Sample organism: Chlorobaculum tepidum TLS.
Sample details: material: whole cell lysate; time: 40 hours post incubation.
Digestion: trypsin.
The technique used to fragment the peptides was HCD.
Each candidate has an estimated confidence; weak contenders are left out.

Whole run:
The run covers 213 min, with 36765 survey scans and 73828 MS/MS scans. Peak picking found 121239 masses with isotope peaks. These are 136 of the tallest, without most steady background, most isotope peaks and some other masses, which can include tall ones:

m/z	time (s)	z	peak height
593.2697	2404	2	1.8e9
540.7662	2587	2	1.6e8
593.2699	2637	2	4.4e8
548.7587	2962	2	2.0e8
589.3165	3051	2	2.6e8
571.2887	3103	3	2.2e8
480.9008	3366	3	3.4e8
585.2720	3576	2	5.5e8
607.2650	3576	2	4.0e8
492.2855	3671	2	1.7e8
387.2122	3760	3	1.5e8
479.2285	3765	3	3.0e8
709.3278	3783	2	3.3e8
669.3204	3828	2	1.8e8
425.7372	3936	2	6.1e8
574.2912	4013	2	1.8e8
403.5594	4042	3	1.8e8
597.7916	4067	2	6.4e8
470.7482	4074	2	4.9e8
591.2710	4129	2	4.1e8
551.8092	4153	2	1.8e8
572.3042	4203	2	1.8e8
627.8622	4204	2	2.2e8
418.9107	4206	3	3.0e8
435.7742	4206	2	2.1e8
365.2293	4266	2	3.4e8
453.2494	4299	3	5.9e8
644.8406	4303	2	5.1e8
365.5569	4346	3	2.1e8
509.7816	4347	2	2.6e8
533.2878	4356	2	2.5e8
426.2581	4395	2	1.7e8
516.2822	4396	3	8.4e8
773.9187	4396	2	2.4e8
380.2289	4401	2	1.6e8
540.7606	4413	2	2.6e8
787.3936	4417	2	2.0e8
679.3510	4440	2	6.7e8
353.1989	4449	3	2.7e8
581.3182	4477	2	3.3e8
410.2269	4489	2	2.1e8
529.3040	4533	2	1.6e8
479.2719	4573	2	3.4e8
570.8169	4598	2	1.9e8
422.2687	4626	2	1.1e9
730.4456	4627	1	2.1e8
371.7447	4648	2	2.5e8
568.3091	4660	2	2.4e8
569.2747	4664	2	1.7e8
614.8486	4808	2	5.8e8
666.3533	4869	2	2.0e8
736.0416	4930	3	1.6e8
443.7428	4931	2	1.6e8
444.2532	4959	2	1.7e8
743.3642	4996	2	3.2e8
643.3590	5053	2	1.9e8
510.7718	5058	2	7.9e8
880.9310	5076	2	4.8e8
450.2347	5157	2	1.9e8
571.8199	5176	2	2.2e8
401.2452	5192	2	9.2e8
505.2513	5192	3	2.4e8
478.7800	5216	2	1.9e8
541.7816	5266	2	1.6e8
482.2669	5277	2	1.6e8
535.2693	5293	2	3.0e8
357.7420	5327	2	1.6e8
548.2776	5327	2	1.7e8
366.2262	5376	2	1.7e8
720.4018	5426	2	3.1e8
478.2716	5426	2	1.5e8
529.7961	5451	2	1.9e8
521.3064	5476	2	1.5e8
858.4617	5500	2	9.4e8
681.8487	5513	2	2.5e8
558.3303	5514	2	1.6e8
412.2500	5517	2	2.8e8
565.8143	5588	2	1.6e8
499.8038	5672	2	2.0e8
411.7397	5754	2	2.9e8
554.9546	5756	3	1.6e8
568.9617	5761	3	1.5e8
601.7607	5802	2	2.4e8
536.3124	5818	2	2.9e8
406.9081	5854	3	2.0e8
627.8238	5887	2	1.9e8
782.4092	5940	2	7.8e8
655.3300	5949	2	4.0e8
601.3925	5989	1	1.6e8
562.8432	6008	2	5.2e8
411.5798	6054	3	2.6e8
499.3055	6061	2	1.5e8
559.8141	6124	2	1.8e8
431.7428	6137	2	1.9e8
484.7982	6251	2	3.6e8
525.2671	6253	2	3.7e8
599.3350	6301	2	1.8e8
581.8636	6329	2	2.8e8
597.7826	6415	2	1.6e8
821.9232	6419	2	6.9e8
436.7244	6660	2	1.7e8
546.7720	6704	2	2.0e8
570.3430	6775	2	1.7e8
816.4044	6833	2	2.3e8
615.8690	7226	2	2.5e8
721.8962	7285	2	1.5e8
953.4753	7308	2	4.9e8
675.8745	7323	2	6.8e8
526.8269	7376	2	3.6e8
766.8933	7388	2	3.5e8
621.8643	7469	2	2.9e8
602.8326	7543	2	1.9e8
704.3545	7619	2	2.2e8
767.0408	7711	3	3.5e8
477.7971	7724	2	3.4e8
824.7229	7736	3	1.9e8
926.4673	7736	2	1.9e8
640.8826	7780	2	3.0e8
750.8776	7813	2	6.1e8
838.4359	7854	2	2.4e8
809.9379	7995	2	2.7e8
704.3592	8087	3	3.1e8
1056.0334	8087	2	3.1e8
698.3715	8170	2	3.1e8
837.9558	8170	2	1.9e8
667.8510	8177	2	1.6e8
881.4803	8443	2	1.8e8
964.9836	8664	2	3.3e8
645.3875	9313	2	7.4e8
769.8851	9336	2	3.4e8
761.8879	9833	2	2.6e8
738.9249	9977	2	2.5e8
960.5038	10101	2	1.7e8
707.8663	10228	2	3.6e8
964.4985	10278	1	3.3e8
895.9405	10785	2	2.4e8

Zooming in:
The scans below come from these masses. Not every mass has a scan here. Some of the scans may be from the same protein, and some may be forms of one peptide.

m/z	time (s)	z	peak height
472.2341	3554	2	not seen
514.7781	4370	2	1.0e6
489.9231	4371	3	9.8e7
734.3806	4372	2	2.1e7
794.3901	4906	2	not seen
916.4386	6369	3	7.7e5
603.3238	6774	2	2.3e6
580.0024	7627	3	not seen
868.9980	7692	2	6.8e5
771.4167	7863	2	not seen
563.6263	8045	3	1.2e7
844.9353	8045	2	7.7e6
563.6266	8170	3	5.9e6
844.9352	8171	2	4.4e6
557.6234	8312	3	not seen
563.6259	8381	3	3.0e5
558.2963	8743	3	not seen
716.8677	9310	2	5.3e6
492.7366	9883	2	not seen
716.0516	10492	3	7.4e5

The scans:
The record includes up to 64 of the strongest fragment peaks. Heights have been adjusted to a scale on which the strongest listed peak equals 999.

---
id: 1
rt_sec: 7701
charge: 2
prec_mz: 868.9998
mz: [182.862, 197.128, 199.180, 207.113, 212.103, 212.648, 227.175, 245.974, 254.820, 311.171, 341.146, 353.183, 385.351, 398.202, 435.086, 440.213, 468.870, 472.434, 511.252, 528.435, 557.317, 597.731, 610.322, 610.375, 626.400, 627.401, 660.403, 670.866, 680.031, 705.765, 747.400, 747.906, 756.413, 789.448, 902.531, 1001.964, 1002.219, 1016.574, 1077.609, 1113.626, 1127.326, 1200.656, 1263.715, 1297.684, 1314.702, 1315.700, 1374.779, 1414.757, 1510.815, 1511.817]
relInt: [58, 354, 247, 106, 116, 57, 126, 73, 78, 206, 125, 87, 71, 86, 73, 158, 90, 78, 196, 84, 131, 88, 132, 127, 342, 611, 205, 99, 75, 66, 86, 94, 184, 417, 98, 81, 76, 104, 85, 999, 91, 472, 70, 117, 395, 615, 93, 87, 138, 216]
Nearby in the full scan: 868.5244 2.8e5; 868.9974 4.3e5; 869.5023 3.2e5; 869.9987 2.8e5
Top hit: IIPVNSPNIESVTVVR
Estimated confidence: 0.99
Peaks accounted for: 1113.626 [y10], 1315.700 [y12 M+1], 1200.656 [y11], 789.448 [y7], 1314.702 [y12], 197.128 [PV internal], 199.180 [a2], 1511.817 [y14 M+1], 311.171 [PVN internal], 660.403 [y6], 1510.815 [y14], 557.317 [y10^2], 227.175 [b2], 1297.684 [y12-NH3], 212.103 [PN internal], 1016.574 [y9], 902.531 [y8], 747.906 [y14-NH3^2 M+1], 747.400 [y14-NH3^2], 398.202 [PVNS internal]

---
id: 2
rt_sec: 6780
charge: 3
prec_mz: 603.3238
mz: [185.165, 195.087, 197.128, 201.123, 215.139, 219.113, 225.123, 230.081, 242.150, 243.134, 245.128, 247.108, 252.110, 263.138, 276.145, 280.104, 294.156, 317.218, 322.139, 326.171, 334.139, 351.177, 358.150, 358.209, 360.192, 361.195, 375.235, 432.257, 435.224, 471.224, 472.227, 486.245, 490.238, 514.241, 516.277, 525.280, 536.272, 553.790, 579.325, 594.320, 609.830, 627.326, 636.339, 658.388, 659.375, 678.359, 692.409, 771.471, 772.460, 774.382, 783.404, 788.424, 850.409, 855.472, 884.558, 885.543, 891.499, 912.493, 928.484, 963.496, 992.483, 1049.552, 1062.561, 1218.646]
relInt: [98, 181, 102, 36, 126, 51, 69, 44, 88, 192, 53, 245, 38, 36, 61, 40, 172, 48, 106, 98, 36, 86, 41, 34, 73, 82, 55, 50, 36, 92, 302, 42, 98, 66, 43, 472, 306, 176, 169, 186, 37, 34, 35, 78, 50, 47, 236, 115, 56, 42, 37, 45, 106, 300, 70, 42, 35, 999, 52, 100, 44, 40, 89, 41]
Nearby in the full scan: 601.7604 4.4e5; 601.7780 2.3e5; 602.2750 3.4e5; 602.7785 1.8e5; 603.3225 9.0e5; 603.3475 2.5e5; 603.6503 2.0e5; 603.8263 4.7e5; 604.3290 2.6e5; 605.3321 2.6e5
Top hit: LQAFEGVVIGDKGMGASK with an M+1 precursor
Estimated confidence: 0.80
Peaks accounted for: 850.409 [y9], 963.496 [y10], 1062.561 [y11], 242.150 [b2], 225.123 [b2-NH3], 678.359 [y7], 1218.646 [y13], 609.830 [y13^2], 783.404 [y16^2]

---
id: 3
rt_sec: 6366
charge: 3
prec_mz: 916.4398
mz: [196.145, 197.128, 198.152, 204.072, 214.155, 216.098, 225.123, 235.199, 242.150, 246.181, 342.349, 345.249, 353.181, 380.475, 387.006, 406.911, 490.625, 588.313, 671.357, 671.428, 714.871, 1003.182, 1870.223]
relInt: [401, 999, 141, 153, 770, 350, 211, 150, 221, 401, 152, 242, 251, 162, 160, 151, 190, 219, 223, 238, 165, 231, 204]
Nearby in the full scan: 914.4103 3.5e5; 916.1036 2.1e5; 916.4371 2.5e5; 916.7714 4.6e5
Top hit: no confident match

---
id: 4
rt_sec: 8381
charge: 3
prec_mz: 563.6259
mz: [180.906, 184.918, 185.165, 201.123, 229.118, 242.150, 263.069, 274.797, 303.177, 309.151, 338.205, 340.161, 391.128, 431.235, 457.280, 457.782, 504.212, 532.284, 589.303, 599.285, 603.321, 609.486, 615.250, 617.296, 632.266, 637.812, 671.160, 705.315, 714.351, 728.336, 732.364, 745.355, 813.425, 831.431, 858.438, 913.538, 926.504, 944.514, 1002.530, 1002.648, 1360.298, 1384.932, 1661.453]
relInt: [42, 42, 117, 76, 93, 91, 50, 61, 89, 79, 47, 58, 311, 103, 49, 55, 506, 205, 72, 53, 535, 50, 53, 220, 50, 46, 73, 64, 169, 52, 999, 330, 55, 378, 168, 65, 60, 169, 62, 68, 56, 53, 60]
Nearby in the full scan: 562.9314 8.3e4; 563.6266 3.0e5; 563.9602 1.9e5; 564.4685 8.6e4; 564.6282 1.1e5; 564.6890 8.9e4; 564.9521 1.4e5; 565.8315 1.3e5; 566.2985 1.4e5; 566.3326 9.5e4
Top hit: M(ox)DQLIQLVEATQQR
Estimated confidence: 0.99
Peaks accounted for: 732.364 [y6], 603.321 [y5], 504.212 [b4], 831.431 [y7], 745.355 [b6], 391.128 [b3], 617.296 [b5], 532.284 [y4], 714.351 [y6-H2O], 944.514 [y8], 858.438 [b7], 431.235 [y3], 229.118 [VE internal], 242.150 [QL internal], 303.177 [y2], 201.123 [VE-CO internal], 589.303 [a5], 926.504 [y8-H2O], 813.425 [y7-H2O], 599.285 [b5-H2O], 263.069 [b2]

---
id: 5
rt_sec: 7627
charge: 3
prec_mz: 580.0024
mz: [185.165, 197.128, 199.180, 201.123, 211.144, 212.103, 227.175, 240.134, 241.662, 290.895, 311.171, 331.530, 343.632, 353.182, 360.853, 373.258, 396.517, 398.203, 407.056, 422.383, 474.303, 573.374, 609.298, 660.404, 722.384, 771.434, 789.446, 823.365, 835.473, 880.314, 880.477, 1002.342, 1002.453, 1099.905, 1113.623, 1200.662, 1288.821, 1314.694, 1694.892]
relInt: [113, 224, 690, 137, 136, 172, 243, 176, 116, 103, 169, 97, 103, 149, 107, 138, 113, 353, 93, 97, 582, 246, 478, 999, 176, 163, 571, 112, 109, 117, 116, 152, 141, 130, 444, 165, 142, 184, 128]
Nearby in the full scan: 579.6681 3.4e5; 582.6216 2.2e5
Top hit: IIPVNSPNIESVTVVR with an M+1 precursor
Estimated confidence: 0.99
Peaks accounted for: 660.404 [y6], 199.180 [a2], 474.303 [y4], 789.446 [y7], 609.298 [PVNSPN internal], 1113.623 [y10], 398.203 [PVNS internal], 573.374 [y5], 227.175 [b2], 197.128 [PV internal], 1314.694 [y12], 212.103 [PN internal], 311.171 [PVN internal], 1200.662 [y11], 771.434 [y7-H2O], 373.258 [y3], 201.123 [VT internal], 211.144 [IP internal], 835.473 [b8]

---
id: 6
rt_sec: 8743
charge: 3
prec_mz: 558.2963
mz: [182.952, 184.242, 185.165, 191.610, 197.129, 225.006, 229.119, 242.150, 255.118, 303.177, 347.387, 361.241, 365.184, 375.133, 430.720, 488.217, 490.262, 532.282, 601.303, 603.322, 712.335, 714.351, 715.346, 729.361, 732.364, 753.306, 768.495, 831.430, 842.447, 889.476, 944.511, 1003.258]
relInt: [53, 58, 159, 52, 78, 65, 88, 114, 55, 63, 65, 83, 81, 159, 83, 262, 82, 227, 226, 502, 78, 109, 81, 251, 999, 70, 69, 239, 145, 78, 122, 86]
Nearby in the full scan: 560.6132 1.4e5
Against scan 4, the neutral mass is about 15.99 Da lighter. Recurring here: scan 4's y2, y4, y5, y6, y7 and y8. Shifted by that mass: scan 4's b3 to 375.133, b4 to 488.217, b5 to 601.303, b6 to 729.361, b7 to 842.447.
Top hit: MDQLIQLVEATQQR
Estimated confidence: 0.99
Peaks accounted for: 732.364 [y6], 603.322 [y5], 488.217 [b4], 729.361 [b6], 831.430 [y7], 532.282 [y4], 601.303 [b5], 375.133 [b3], 842.447 [b7], 944.511 [y8], 242.150 [QL internal], 714.351 [y6-H2O], 229.119 [VE internal], 715.346 [y6-NH3], 712.335 [b6-NH3], 303.177 [y2]

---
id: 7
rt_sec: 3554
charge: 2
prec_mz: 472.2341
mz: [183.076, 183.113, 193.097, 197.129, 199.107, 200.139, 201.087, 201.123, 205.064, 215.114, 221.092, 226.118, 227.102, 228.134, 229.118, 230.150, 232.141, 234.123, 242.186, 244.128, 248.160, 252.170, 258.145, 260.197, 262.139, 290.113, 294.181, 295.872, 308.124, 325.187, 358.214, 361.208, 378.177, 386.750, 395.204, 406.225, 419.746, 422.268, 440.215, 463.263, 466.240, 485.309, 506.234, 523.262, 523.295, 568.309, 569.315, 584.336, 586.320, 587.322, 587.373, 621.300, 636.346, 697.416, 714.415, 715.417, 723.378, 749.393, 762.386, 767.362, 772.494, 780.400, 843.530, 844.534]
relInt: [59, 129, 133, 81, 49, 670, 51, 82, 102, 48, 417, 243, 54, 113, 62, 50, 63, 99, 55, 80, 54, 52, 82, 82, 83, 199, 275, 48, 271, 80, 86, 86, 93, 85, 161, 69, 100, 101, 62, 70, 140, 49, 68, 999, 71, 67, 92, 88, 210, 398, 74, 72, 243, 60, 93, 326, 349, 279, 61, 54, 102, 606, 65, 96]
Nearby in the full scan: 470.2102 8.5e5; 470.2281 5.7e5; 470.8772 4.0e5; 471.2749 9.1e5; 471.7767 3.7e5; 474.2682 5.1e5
Top hit: YGSLGAYGR
Estimated confidence: 0.99
Peaks accounted for: 523.262 [y5], 780.400 [y8], 221.092 [b2], 723.378 [y7], 308.124 [b3], 636.346 [y6], 290.113 [b3-H2O], 395.204 [y3], 466.240 [y4], 193.097 [a2], 183.113 [SL-H2O internal], 378.177 [y3-NH3], 201.123 [SL internal], 258.145 [GSL internal], 506.234 [y5-NH3], 232.141 [y2], 762.386 [y8-H2O], 215.114 [y2-NH3]
Likely interfering peptide: VAGKDIVIK (2+, m/z 471.80): 228.134 [b3], 260.197 [y2], 584.336 [b6], 587.373 [y5], 772.494 [y7], 843.530 [y8]

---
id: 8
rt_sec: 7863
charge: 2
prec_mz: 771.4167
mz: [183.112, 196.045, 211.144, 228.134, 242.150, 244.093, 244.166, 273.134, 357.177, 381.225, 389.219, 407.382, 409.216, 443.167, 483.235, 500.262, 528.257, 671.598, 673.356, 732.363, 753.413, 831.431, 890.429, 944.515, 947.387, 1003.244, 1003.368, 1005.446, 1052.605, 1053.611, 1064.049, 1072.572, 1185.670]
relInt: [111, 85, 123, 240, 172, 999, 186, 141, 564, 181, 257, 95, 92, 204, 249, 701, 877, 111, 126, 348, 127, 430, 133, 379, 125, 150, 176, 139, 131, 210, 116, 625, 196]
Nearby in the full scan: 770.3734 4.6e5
Compared with scan 6, this peptide measures about 131.05 Da lighter. The peaks in common include scan 6's y6, y7 and y8. Shifted by that mass: that scan's b4 to 357.177 (b3 here).
Top hit: DQLIQLVEATQQR
Estimated confidence: 0.99
Peaks accounted for: 244.093 [b2], 1072.572 [y9], 357.177 [b3], 831.431 [y7], 944.515 [y8], 732.363 [y6], 242.150 [QL internal]

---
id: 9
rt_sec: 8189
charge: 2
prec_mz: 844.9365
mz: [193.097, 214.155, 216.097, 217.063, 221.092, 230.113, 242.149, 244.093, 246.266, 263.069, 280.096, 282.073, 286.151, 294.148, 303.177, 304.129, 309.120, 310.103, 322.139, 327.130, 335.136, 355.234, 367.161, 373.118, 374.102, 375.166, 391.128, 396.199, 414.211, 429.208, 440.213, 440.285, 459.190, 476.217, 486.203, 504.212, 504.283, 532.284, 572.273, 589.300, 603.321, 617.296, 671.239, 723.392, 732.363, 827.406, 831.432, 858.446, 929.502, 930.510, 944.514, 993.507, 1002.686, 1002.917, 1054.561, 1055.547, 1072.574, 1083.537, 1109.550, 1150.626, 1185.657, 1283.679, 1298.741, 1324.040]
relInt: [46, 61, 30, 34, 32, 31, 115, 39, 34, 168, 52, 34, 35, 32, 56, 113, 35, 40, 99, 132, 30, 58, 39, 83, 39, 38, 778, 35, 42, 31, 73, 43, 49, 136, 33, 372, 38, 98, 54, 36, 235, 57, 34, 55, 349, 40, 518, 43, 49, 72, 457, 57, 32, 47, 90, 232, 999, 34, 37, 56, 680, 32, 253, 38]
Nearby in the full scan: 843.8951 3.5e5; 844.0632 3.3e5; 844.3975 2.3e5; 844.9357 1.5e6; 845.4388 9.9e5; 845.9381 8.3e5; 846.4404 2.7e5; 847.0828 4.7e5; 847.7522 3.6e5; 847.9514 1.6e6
The same neutral mass as scan 4, in a different charge state, but 3 min earlier. Shared peaks include scan 4's b5, b7, y2, y4, y5, y6, y7 and y8.
Top hit: M(ox)DQLIQLVEATQQR
Estimated confidence: 0.99
Peaks accounted for: 1072.574 [y9], 391.128 [b3], 1185.657 [y10], 831.432 [y7], 944.514 [y8], 504.212 [b4], 732.363 [y6], 1298.741 [y11], 603.321 [y5], 1055.547 [y9-NH3], 263.069 [b2], 476.217 [a4], 327.130 [b3-CH4SO], 242.149 [QL internal], 532.284 [y4], 1054.561 [y9-H2O], 373.118 [b3-H2O], 440.213 [b4-CH4SO], 214.155 [QL-CO internal], 355.234 [QLI internal], 617.296 [b5], 303.177 [y2], 858.446 [b7], 414.211 [y3-NH3], 244.093 [DQ internal], 374.102 [b3-NH3], 589.300 [a5], 286.151 [y2-NH3], 486.203 [b4-H2O], 429.208 [ATQQ internal], 230.113 [TQ internal], 216.097 [DQ-CO internal]

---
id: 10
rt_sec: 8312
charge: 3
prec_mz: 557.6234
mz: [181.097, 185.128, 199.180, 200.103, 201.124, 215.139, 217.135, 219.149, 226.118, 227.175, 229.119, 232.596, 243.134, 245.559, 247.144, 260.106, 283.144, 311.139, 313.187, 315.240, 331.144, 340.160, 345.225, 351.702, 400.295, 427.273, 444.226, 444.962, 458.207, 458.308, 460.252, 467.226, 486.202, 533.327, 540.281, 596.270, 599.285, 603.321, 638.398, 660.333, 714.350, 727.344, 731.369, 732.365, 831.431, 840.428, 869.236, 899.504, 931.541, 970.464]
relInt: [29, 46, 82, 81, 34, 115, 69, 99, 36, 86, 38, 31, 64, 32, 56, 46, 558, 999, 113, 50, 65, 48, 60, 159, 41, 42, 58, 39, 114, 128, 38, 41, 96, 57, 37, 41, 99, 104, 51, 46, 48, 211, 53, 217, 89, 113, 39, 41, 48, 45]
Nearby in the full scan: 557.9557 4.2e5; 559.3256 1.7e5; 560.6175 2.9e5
Top hit: M(ox)D(-h2o)QLIQLVEATQQR
Estimated confidence: 0.40
Peaks accounted for: 732.365 [y6], 727.344 [b6], 458.207 [a4], 840.428 [b7], 603.321 [y5], 599.285 [b5], 486.202 [b4], 831.431 [y7], 714.350 [y6-H2O]

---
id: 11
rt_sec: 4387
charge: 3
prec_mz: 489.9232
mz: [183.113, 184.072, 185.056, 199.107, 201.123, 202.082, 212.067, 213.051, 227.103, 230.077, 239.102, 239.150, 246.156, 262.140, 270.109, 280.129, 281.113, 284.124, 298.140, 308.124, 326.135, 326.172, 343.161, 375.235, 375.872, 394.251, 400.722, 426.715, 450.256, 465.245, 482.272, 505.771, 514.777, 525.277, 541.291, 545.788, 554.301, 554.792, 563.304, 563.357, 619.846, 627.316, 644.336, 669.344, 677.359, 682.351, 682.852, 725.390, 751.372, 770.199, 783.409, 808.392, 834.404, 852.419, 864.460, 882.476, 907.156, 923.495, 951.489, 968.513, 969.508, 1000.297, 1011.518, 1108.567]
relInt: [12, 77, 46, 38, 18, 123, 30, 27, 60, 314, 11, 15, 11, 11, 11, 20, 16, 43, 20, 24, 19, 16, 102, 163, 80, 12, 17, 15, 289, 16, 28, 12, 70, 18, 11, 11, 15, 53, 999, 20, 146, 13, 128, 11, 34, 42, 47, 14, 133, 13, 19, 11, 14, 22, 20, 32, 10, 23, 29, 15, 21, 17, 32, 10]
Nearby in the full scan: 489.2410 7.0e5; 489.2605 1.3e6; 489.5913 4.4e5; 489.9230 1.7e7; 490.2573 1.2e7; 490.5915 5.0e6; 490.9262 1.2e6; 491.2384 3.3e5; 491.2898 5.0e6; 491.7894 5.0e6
Top hit: NDIPEVRPGDTVR
Estimated confidence: 0.99
Peaks accounted for: 563.304 [y10^2], 230.077 [b2], 450.256 [y8^2], 375.235 [y3], 619.846 [y11^2], 644.336 [y6], 202.082 [a2], 343.161 [b3], 375.872 [y10^3], 514.777 [y9^2], 227.103 [PE internal], 554.792 [y10-NH3^2], 199.107 [PE-CO internal], 677.359 [y12^2], 882.476 [y8-NH3], 1011.518 [y9-NH3], 212.067 [b2-H2O], 482.272 [PEVR internal], 213.051 [b2-NH3], 783.409 [y7-NH3], 326.135 [b3-NH3], 201.123 [TV internal], 400.722 [y7^2], 326.172 [DIP internal], 554.301 [y10-H2O^2], 505.771 [y9-H2O^2], 183.113 [TV-H2O internal], 270.109 [PGD internal], 1108.567 [y10-NH3]

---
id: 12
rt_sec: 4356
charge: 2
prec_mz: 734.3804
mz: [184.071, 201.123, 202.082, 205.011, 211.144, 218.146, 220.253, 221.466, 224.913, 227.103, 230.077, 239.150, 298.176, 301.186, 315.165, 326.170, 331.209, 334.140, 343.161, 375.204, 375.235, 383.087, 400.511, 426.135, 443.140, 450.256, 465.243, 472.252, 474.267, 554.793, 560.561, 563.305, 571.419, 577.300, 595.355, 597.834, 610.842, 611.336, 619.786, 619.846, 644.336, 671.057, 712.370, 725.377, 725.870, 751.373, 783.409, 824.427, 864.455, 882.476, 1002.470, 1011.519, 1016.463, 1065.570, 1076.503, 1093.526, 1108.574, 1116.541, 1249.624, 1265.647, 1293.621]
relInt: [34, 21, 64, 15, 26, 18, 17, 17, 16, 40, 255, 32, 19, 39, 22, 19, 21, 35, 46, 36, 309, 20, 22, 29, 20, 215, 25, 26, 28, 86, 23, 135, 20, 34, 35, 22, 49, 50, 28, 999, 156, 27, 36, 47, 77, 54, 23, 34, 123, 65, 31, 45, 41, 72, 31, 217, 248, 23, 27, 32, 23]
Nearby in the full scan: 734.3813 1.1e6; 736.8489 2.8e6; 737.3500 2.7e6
Same neutral mass as scan 11, at another charge. Recurring here: scan 11's b2, b3, y3, y6, y8^2, y10^2 and y11^2.
Top hit: NDIPEVRPGDTVR
Estimated confidence: 0.99
Peaks accounted for: 619.846 [y11^2], 375.235 [y3], 230.077 [b2], 1108.574 [y10-NH3], 1093.526 [b10], 450.256 [y8^2], 644.336 [y6], 563.305 [y10^2], 554.793 [y10-NH3^2], 725.870 [precursor-NH3^2], 882.476 [y8-NH3], 202.082 [a2], 611.336 [y11-NH3^2], 610.842 [y11-H2O^2], 725.377 [precursor-H2O^2], 343.161 [b3], 1011.519 [y9-NH3], 227.103 [PE internal], 824.427 [b7], 1076.503 [b10-NH3], 472.252 [y4-H2O], 211.144 [IP internal], 783.409 [y7-NH3], 315.165 [a3], 201.123 [TV internal], 326.170 [DIP internal]

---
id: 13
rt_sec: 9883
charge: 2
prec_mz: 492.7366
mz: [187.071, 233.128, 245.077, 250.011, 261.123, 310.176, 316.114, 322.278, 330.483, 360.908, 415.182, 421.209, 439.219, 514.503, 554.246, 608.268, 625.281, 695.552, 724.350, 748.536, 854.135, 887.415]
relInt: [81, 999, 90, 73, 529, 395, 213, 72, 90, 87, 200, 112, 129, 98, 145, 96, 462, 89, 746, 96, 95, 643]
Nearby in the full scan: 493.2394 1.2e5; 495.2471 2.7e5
Top hit: no peptide assigned

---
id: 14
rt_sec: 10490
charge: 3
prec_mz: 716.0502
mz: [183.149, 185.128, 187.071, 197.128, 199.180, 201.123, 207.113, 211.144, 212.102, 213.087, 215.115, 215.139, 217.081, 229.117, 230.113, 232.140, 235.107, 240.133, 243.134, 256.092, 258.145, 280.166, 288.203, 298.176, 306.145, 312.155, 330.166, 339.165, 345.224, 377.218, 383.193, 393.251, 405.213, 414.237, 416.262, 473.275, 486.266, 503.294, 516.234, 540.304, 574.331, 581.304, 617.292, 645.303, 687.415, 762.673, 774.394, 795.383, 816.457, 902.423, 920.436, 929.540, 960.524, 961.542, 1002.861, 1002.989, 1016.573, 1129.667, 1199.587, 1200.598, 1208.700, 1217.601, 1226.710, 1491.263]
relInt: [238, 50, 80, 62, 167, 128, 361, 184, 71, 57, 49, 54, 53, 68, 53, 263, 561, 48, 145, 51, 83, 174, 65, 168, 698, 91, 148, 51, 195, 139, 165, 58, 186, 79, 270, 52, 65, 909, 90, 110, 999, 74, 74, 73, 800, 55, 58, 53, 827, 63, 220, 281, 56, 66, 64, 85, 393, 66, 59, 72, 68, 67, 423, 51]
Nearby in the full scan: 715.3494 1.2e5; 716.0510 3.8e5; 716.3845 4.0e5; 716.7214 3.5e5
Top hit: AYAVLDTGEPLSLELASALGR
Estimated confidence: 0.99
Peaks accounted for: 574.331 [y6], 503.294 [y5], 816.457 [y8], 687.415 [y7], 306.145 [b3], 235.107 [b2], 1226.710 [y12], 1016.573 [y10], 207.113 [a2], 929.540 [y9], 416.262 [y4], 232.140 [y2], 183.149 [PL-CO internal], 920.436 [b9], 345.224 [y3], 405.213 [b4], 211.144 [PL internal], 280.166 [PLS-H2O internal], 298.176 [PLS internal], 330.166 [LDT internal], 243.134 [LE internal], 377.218 [a4], 201.123 [LS internal], 540.304 [PLSLE internal], 312.155 [LDT-H2O internal], 187.071 [GE internal], 1200.598 [b12-H2O M+1], 212.102 [ASA-H2O internal], 1208.700 [y12-H2O], 229.117 [LD internal], 1217.601 [b12], 1129.667 [y11], 486.266 [y5-NH3], 902.423 [b9-H2O], 1199.587 [b12-H2O], 215.139 [LE-CO internal], 217.081 [DT internal], 230.113 [ASA internal], 185.128 [LA internal], 215.115 [y2-NH3]

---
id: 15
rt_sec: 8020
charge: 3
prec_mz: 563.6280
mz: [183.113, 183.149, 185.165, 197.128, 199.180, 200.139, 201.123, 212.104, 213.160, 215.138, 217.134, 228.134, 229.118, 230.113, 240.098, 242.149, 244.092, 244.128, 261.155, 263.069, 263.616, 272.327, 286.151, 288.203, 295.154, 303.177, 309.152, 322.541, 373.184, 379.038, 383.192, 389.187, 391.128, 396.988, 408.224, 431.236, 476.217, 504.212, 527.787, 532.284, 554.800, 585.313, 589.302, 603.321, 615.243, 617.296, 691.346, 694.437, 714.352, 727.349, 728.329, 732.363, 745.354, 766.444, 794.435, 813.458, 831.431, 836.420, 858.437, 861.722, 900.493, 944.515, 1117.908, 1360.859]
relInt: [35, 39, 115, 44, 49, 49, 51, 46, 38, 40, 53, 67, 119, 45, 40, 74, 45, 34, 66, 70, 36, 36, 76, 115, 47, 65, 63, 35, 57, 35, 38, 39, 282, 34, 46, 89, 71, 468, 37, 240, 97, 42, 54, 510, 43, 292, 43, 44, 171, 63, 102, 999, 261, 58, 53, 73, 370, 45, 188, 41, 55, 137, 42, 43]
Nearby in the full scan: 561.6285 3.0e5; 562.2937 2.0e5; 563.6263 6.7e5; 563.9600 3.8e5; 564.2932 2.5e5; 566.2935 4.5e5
The same neutral mass as scan 9, at another charge, but 3 min earlier. The peaks in common include that scan's b5, b7, y2, y4, y5, y6, y7 and y8.
Top hit: M(ox)DQLIQLVEATQQR
Estimated confidence: 0.99
Peaks accounted for: 732.363 [y6], 603.321 [y5], 504.212 [b4], 831.431 [y7], 617.296 [b5], 391.128 [b3], 745.354 [b6], 532.284 [y4], 858.437 [b7], 714.352 [y6-H2O], 944.515 [y8], 229.118 [VE internal], 185.165 [LV-CO internal], 728.329 [b6-NH3], 431.236 [y3], 286.151 [y2-NH3], 242.149 [QL internal], 476.217 [a4], 263.069 [b2], 303.177 [y2], 727.349 [b6-H2O], 589.302 [a5], 794.435 [b7-CH4SO], 201.123 [VE-CO internal], 212.104 [TQ-H2O internal], 244.092 [DQ internal], 230.113 [TQ internal], 585.313 [y5-H2O], 213.160 [LV internal], 527.787 [y9-H2O^2]

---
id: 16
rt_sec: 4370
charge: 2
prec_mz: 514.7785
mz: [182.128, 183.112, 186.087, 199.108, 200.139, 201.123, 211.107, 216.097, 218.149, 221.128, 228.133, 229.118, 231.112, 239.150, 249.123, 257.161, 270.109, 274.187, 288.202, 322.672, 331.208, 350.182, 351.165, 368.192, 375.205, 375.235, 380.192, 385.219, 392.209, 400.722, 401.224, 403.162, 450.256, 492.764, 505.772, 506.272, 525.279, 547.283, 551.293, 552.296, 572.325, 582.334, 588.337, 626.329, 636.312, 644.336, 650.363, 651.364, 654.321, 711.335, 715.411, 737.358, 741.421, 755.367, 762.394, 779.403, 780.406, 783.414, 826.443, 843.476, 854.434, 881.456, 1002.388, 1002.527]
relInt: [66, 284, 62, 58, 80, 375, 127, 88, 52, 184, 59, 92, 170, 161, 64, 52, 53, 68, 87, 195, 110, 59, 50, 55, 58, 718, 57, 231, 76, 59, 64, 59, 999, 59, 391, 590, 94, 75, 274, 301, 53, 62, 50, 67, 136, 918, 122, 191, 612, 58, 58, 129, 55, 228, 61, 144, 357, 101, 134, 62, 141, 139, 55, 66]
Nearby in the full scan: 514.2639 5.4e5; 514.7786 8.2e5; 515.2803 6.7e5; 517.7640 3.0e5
Against scan 12, the neutral mass is about 439.20 Da lighter. The two peak together, so the shorter may have broken off the longer in the ion source. The peaks in common include scan 12's y3, y6 and y8^2. Shifted by that mass: that scan's b7 to 385.219 (b3 here), b10 to 654.321 (b6 here).
Top hit: EVRPGDTVR
Estimated confidence: 0.99
Peaks accounted for: 450.256 [y8^2], 644.336 [y6], 375.235 [y3], 654.321 [b6], 505.772 [precursor-H2O^2], 201.123 [a2], 385.219 [b3], 755.367 [b7], 322.672 [y6^2], 854.434 [b8], 636.312 [b6-H2O], 826.443 [a8], 737.358 [b7-H2O], 211.107 [b2-H2O], 783.414 [y7-NH3], 229.118 [b2], 392.209 [y7-NH3^2], 547.283 [y5], 274.187 [y2], 626.329 [y6-H2O], 400.722 [y7^2], 368.192 [b3-NH3], 270.109 [PGD internal], 257.161 [y2-NH3]

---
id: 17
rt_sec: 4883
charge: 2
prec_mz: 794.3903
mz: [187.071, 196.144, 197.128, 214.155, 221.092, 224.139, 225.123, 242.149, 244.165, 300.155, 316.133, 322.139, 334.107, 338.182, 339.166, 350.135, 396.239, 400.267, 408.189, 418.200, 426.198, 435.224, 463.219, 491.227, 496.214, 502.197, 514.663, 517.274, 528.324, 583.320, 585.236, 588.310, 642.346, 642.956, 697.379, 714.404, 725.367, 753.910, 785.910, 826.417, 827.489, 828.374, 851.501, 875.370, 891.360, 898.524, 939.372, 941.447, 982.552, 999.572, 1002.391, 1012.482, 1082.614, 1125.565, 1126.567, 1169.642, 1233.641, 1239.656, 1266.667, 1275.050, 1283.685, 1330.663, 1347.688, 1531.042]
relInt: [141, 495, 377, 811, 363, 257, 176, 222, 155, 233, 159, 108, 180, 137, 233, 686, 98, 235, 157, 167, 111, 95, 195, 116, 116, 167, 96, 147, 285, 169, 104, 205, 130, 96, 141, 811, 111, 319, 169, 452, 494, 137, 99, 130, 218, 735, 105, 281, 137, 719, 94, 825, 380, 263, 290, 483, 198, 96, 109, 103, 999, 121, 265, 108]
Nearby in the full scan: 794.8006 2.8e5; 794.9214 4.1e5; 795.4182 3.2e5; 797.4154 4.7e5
Top hit: YGELIADTHAVNER
Estimated confidence: 0.99
Peaks accounted for: 1012.482 [y9], 350.135 [b3], 826.417 [y7], 221.092 [b2], 1126.567 [y10 M+1], 941.447 [y8], 1125.565 [y10], 300.155 [GEL internal], 588.310 [y5], 463.219 [b4], 418.200 [y3], 517.274 [y4], 725.367 [y6], 322.139 [a3], 435.224 [a4]
Likely interfering peptide: QINSM(ox)TALWQRPK (2+, m/z 794.92): 242.149 [b2], 244.165 [y2], 400.267 [y3], 528.324 [y4], 714.404 [y5], 827.489 [y6], 898.524 [y7], 999.572 [y8], 1233.641 [y10], 1347.688 [y11]

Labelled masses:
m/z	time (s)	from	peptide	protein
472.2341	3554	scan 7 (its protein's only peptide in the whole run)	YGSLGAYGR	Lipoprotein, putative (Q8KD33) (rests on one peptide)
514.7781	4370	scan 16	EVRPGDTVR	rplS
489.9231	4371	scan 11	NDIPEVRPGDTVR	rplS
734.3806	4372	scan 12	NDIPEVRPGDTVR	rplS
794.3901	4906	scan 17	YGELIADTHAVNER	bioB
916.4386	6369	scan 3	unknown	-
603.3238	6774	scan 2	LQAFEGVVIGDKGMGASK with an M+1 precursor (uncertain)	rplS, if the peptide is right
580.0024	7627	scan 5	IIPVNSPNIESVTVVR with an M+1 precursor	rplS
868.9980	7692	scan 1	IIPVNSPNIESVTVVR	rplS
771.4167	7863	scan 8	DQLIQLVEATQQR	rplS
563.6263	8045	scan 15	M(ox)DQLIQLVEATQQR	rplS
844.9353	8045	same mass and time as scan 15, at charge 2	M(ox)DQLIQLVEATQQR	rplS
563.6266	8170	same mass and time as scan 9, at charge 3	M(ox)DQLIQLVEATQQR	rplS
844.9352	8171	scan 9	M(ox)DQLIQLVEATQQR	rplS
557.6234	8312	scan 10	M(ox)D(-h2o)QLIQLVEATQQR (only a guess)	rplS, if the peptide is right
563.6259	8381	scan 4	M(ox)DQLIQLVEATQQR	rplS
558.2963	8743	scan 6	MDQLIQLVEATQQR	rplS
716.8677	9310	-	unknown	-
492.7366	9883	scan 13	unknown	-
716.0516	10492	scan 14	AYAVLDTGEPLSLELASALGR	bioB

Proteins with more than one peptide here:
- Scans 1, 4, 5, 6, 8, 9, 11, 12, 15 and 16: 5 peptides of Large ribosomal subunit protein bL19 (rplS, Q8KD91). These scans cover residues 1-27 and 73-88 of its 121 residues. Scans 2 and 10 may belong here too.
- Scans 14 and 17: 2 peptides of Biotin synthase (bioB, Q8KGB6). These scans cover residues 12-32 and 184-197 of its 333 residues.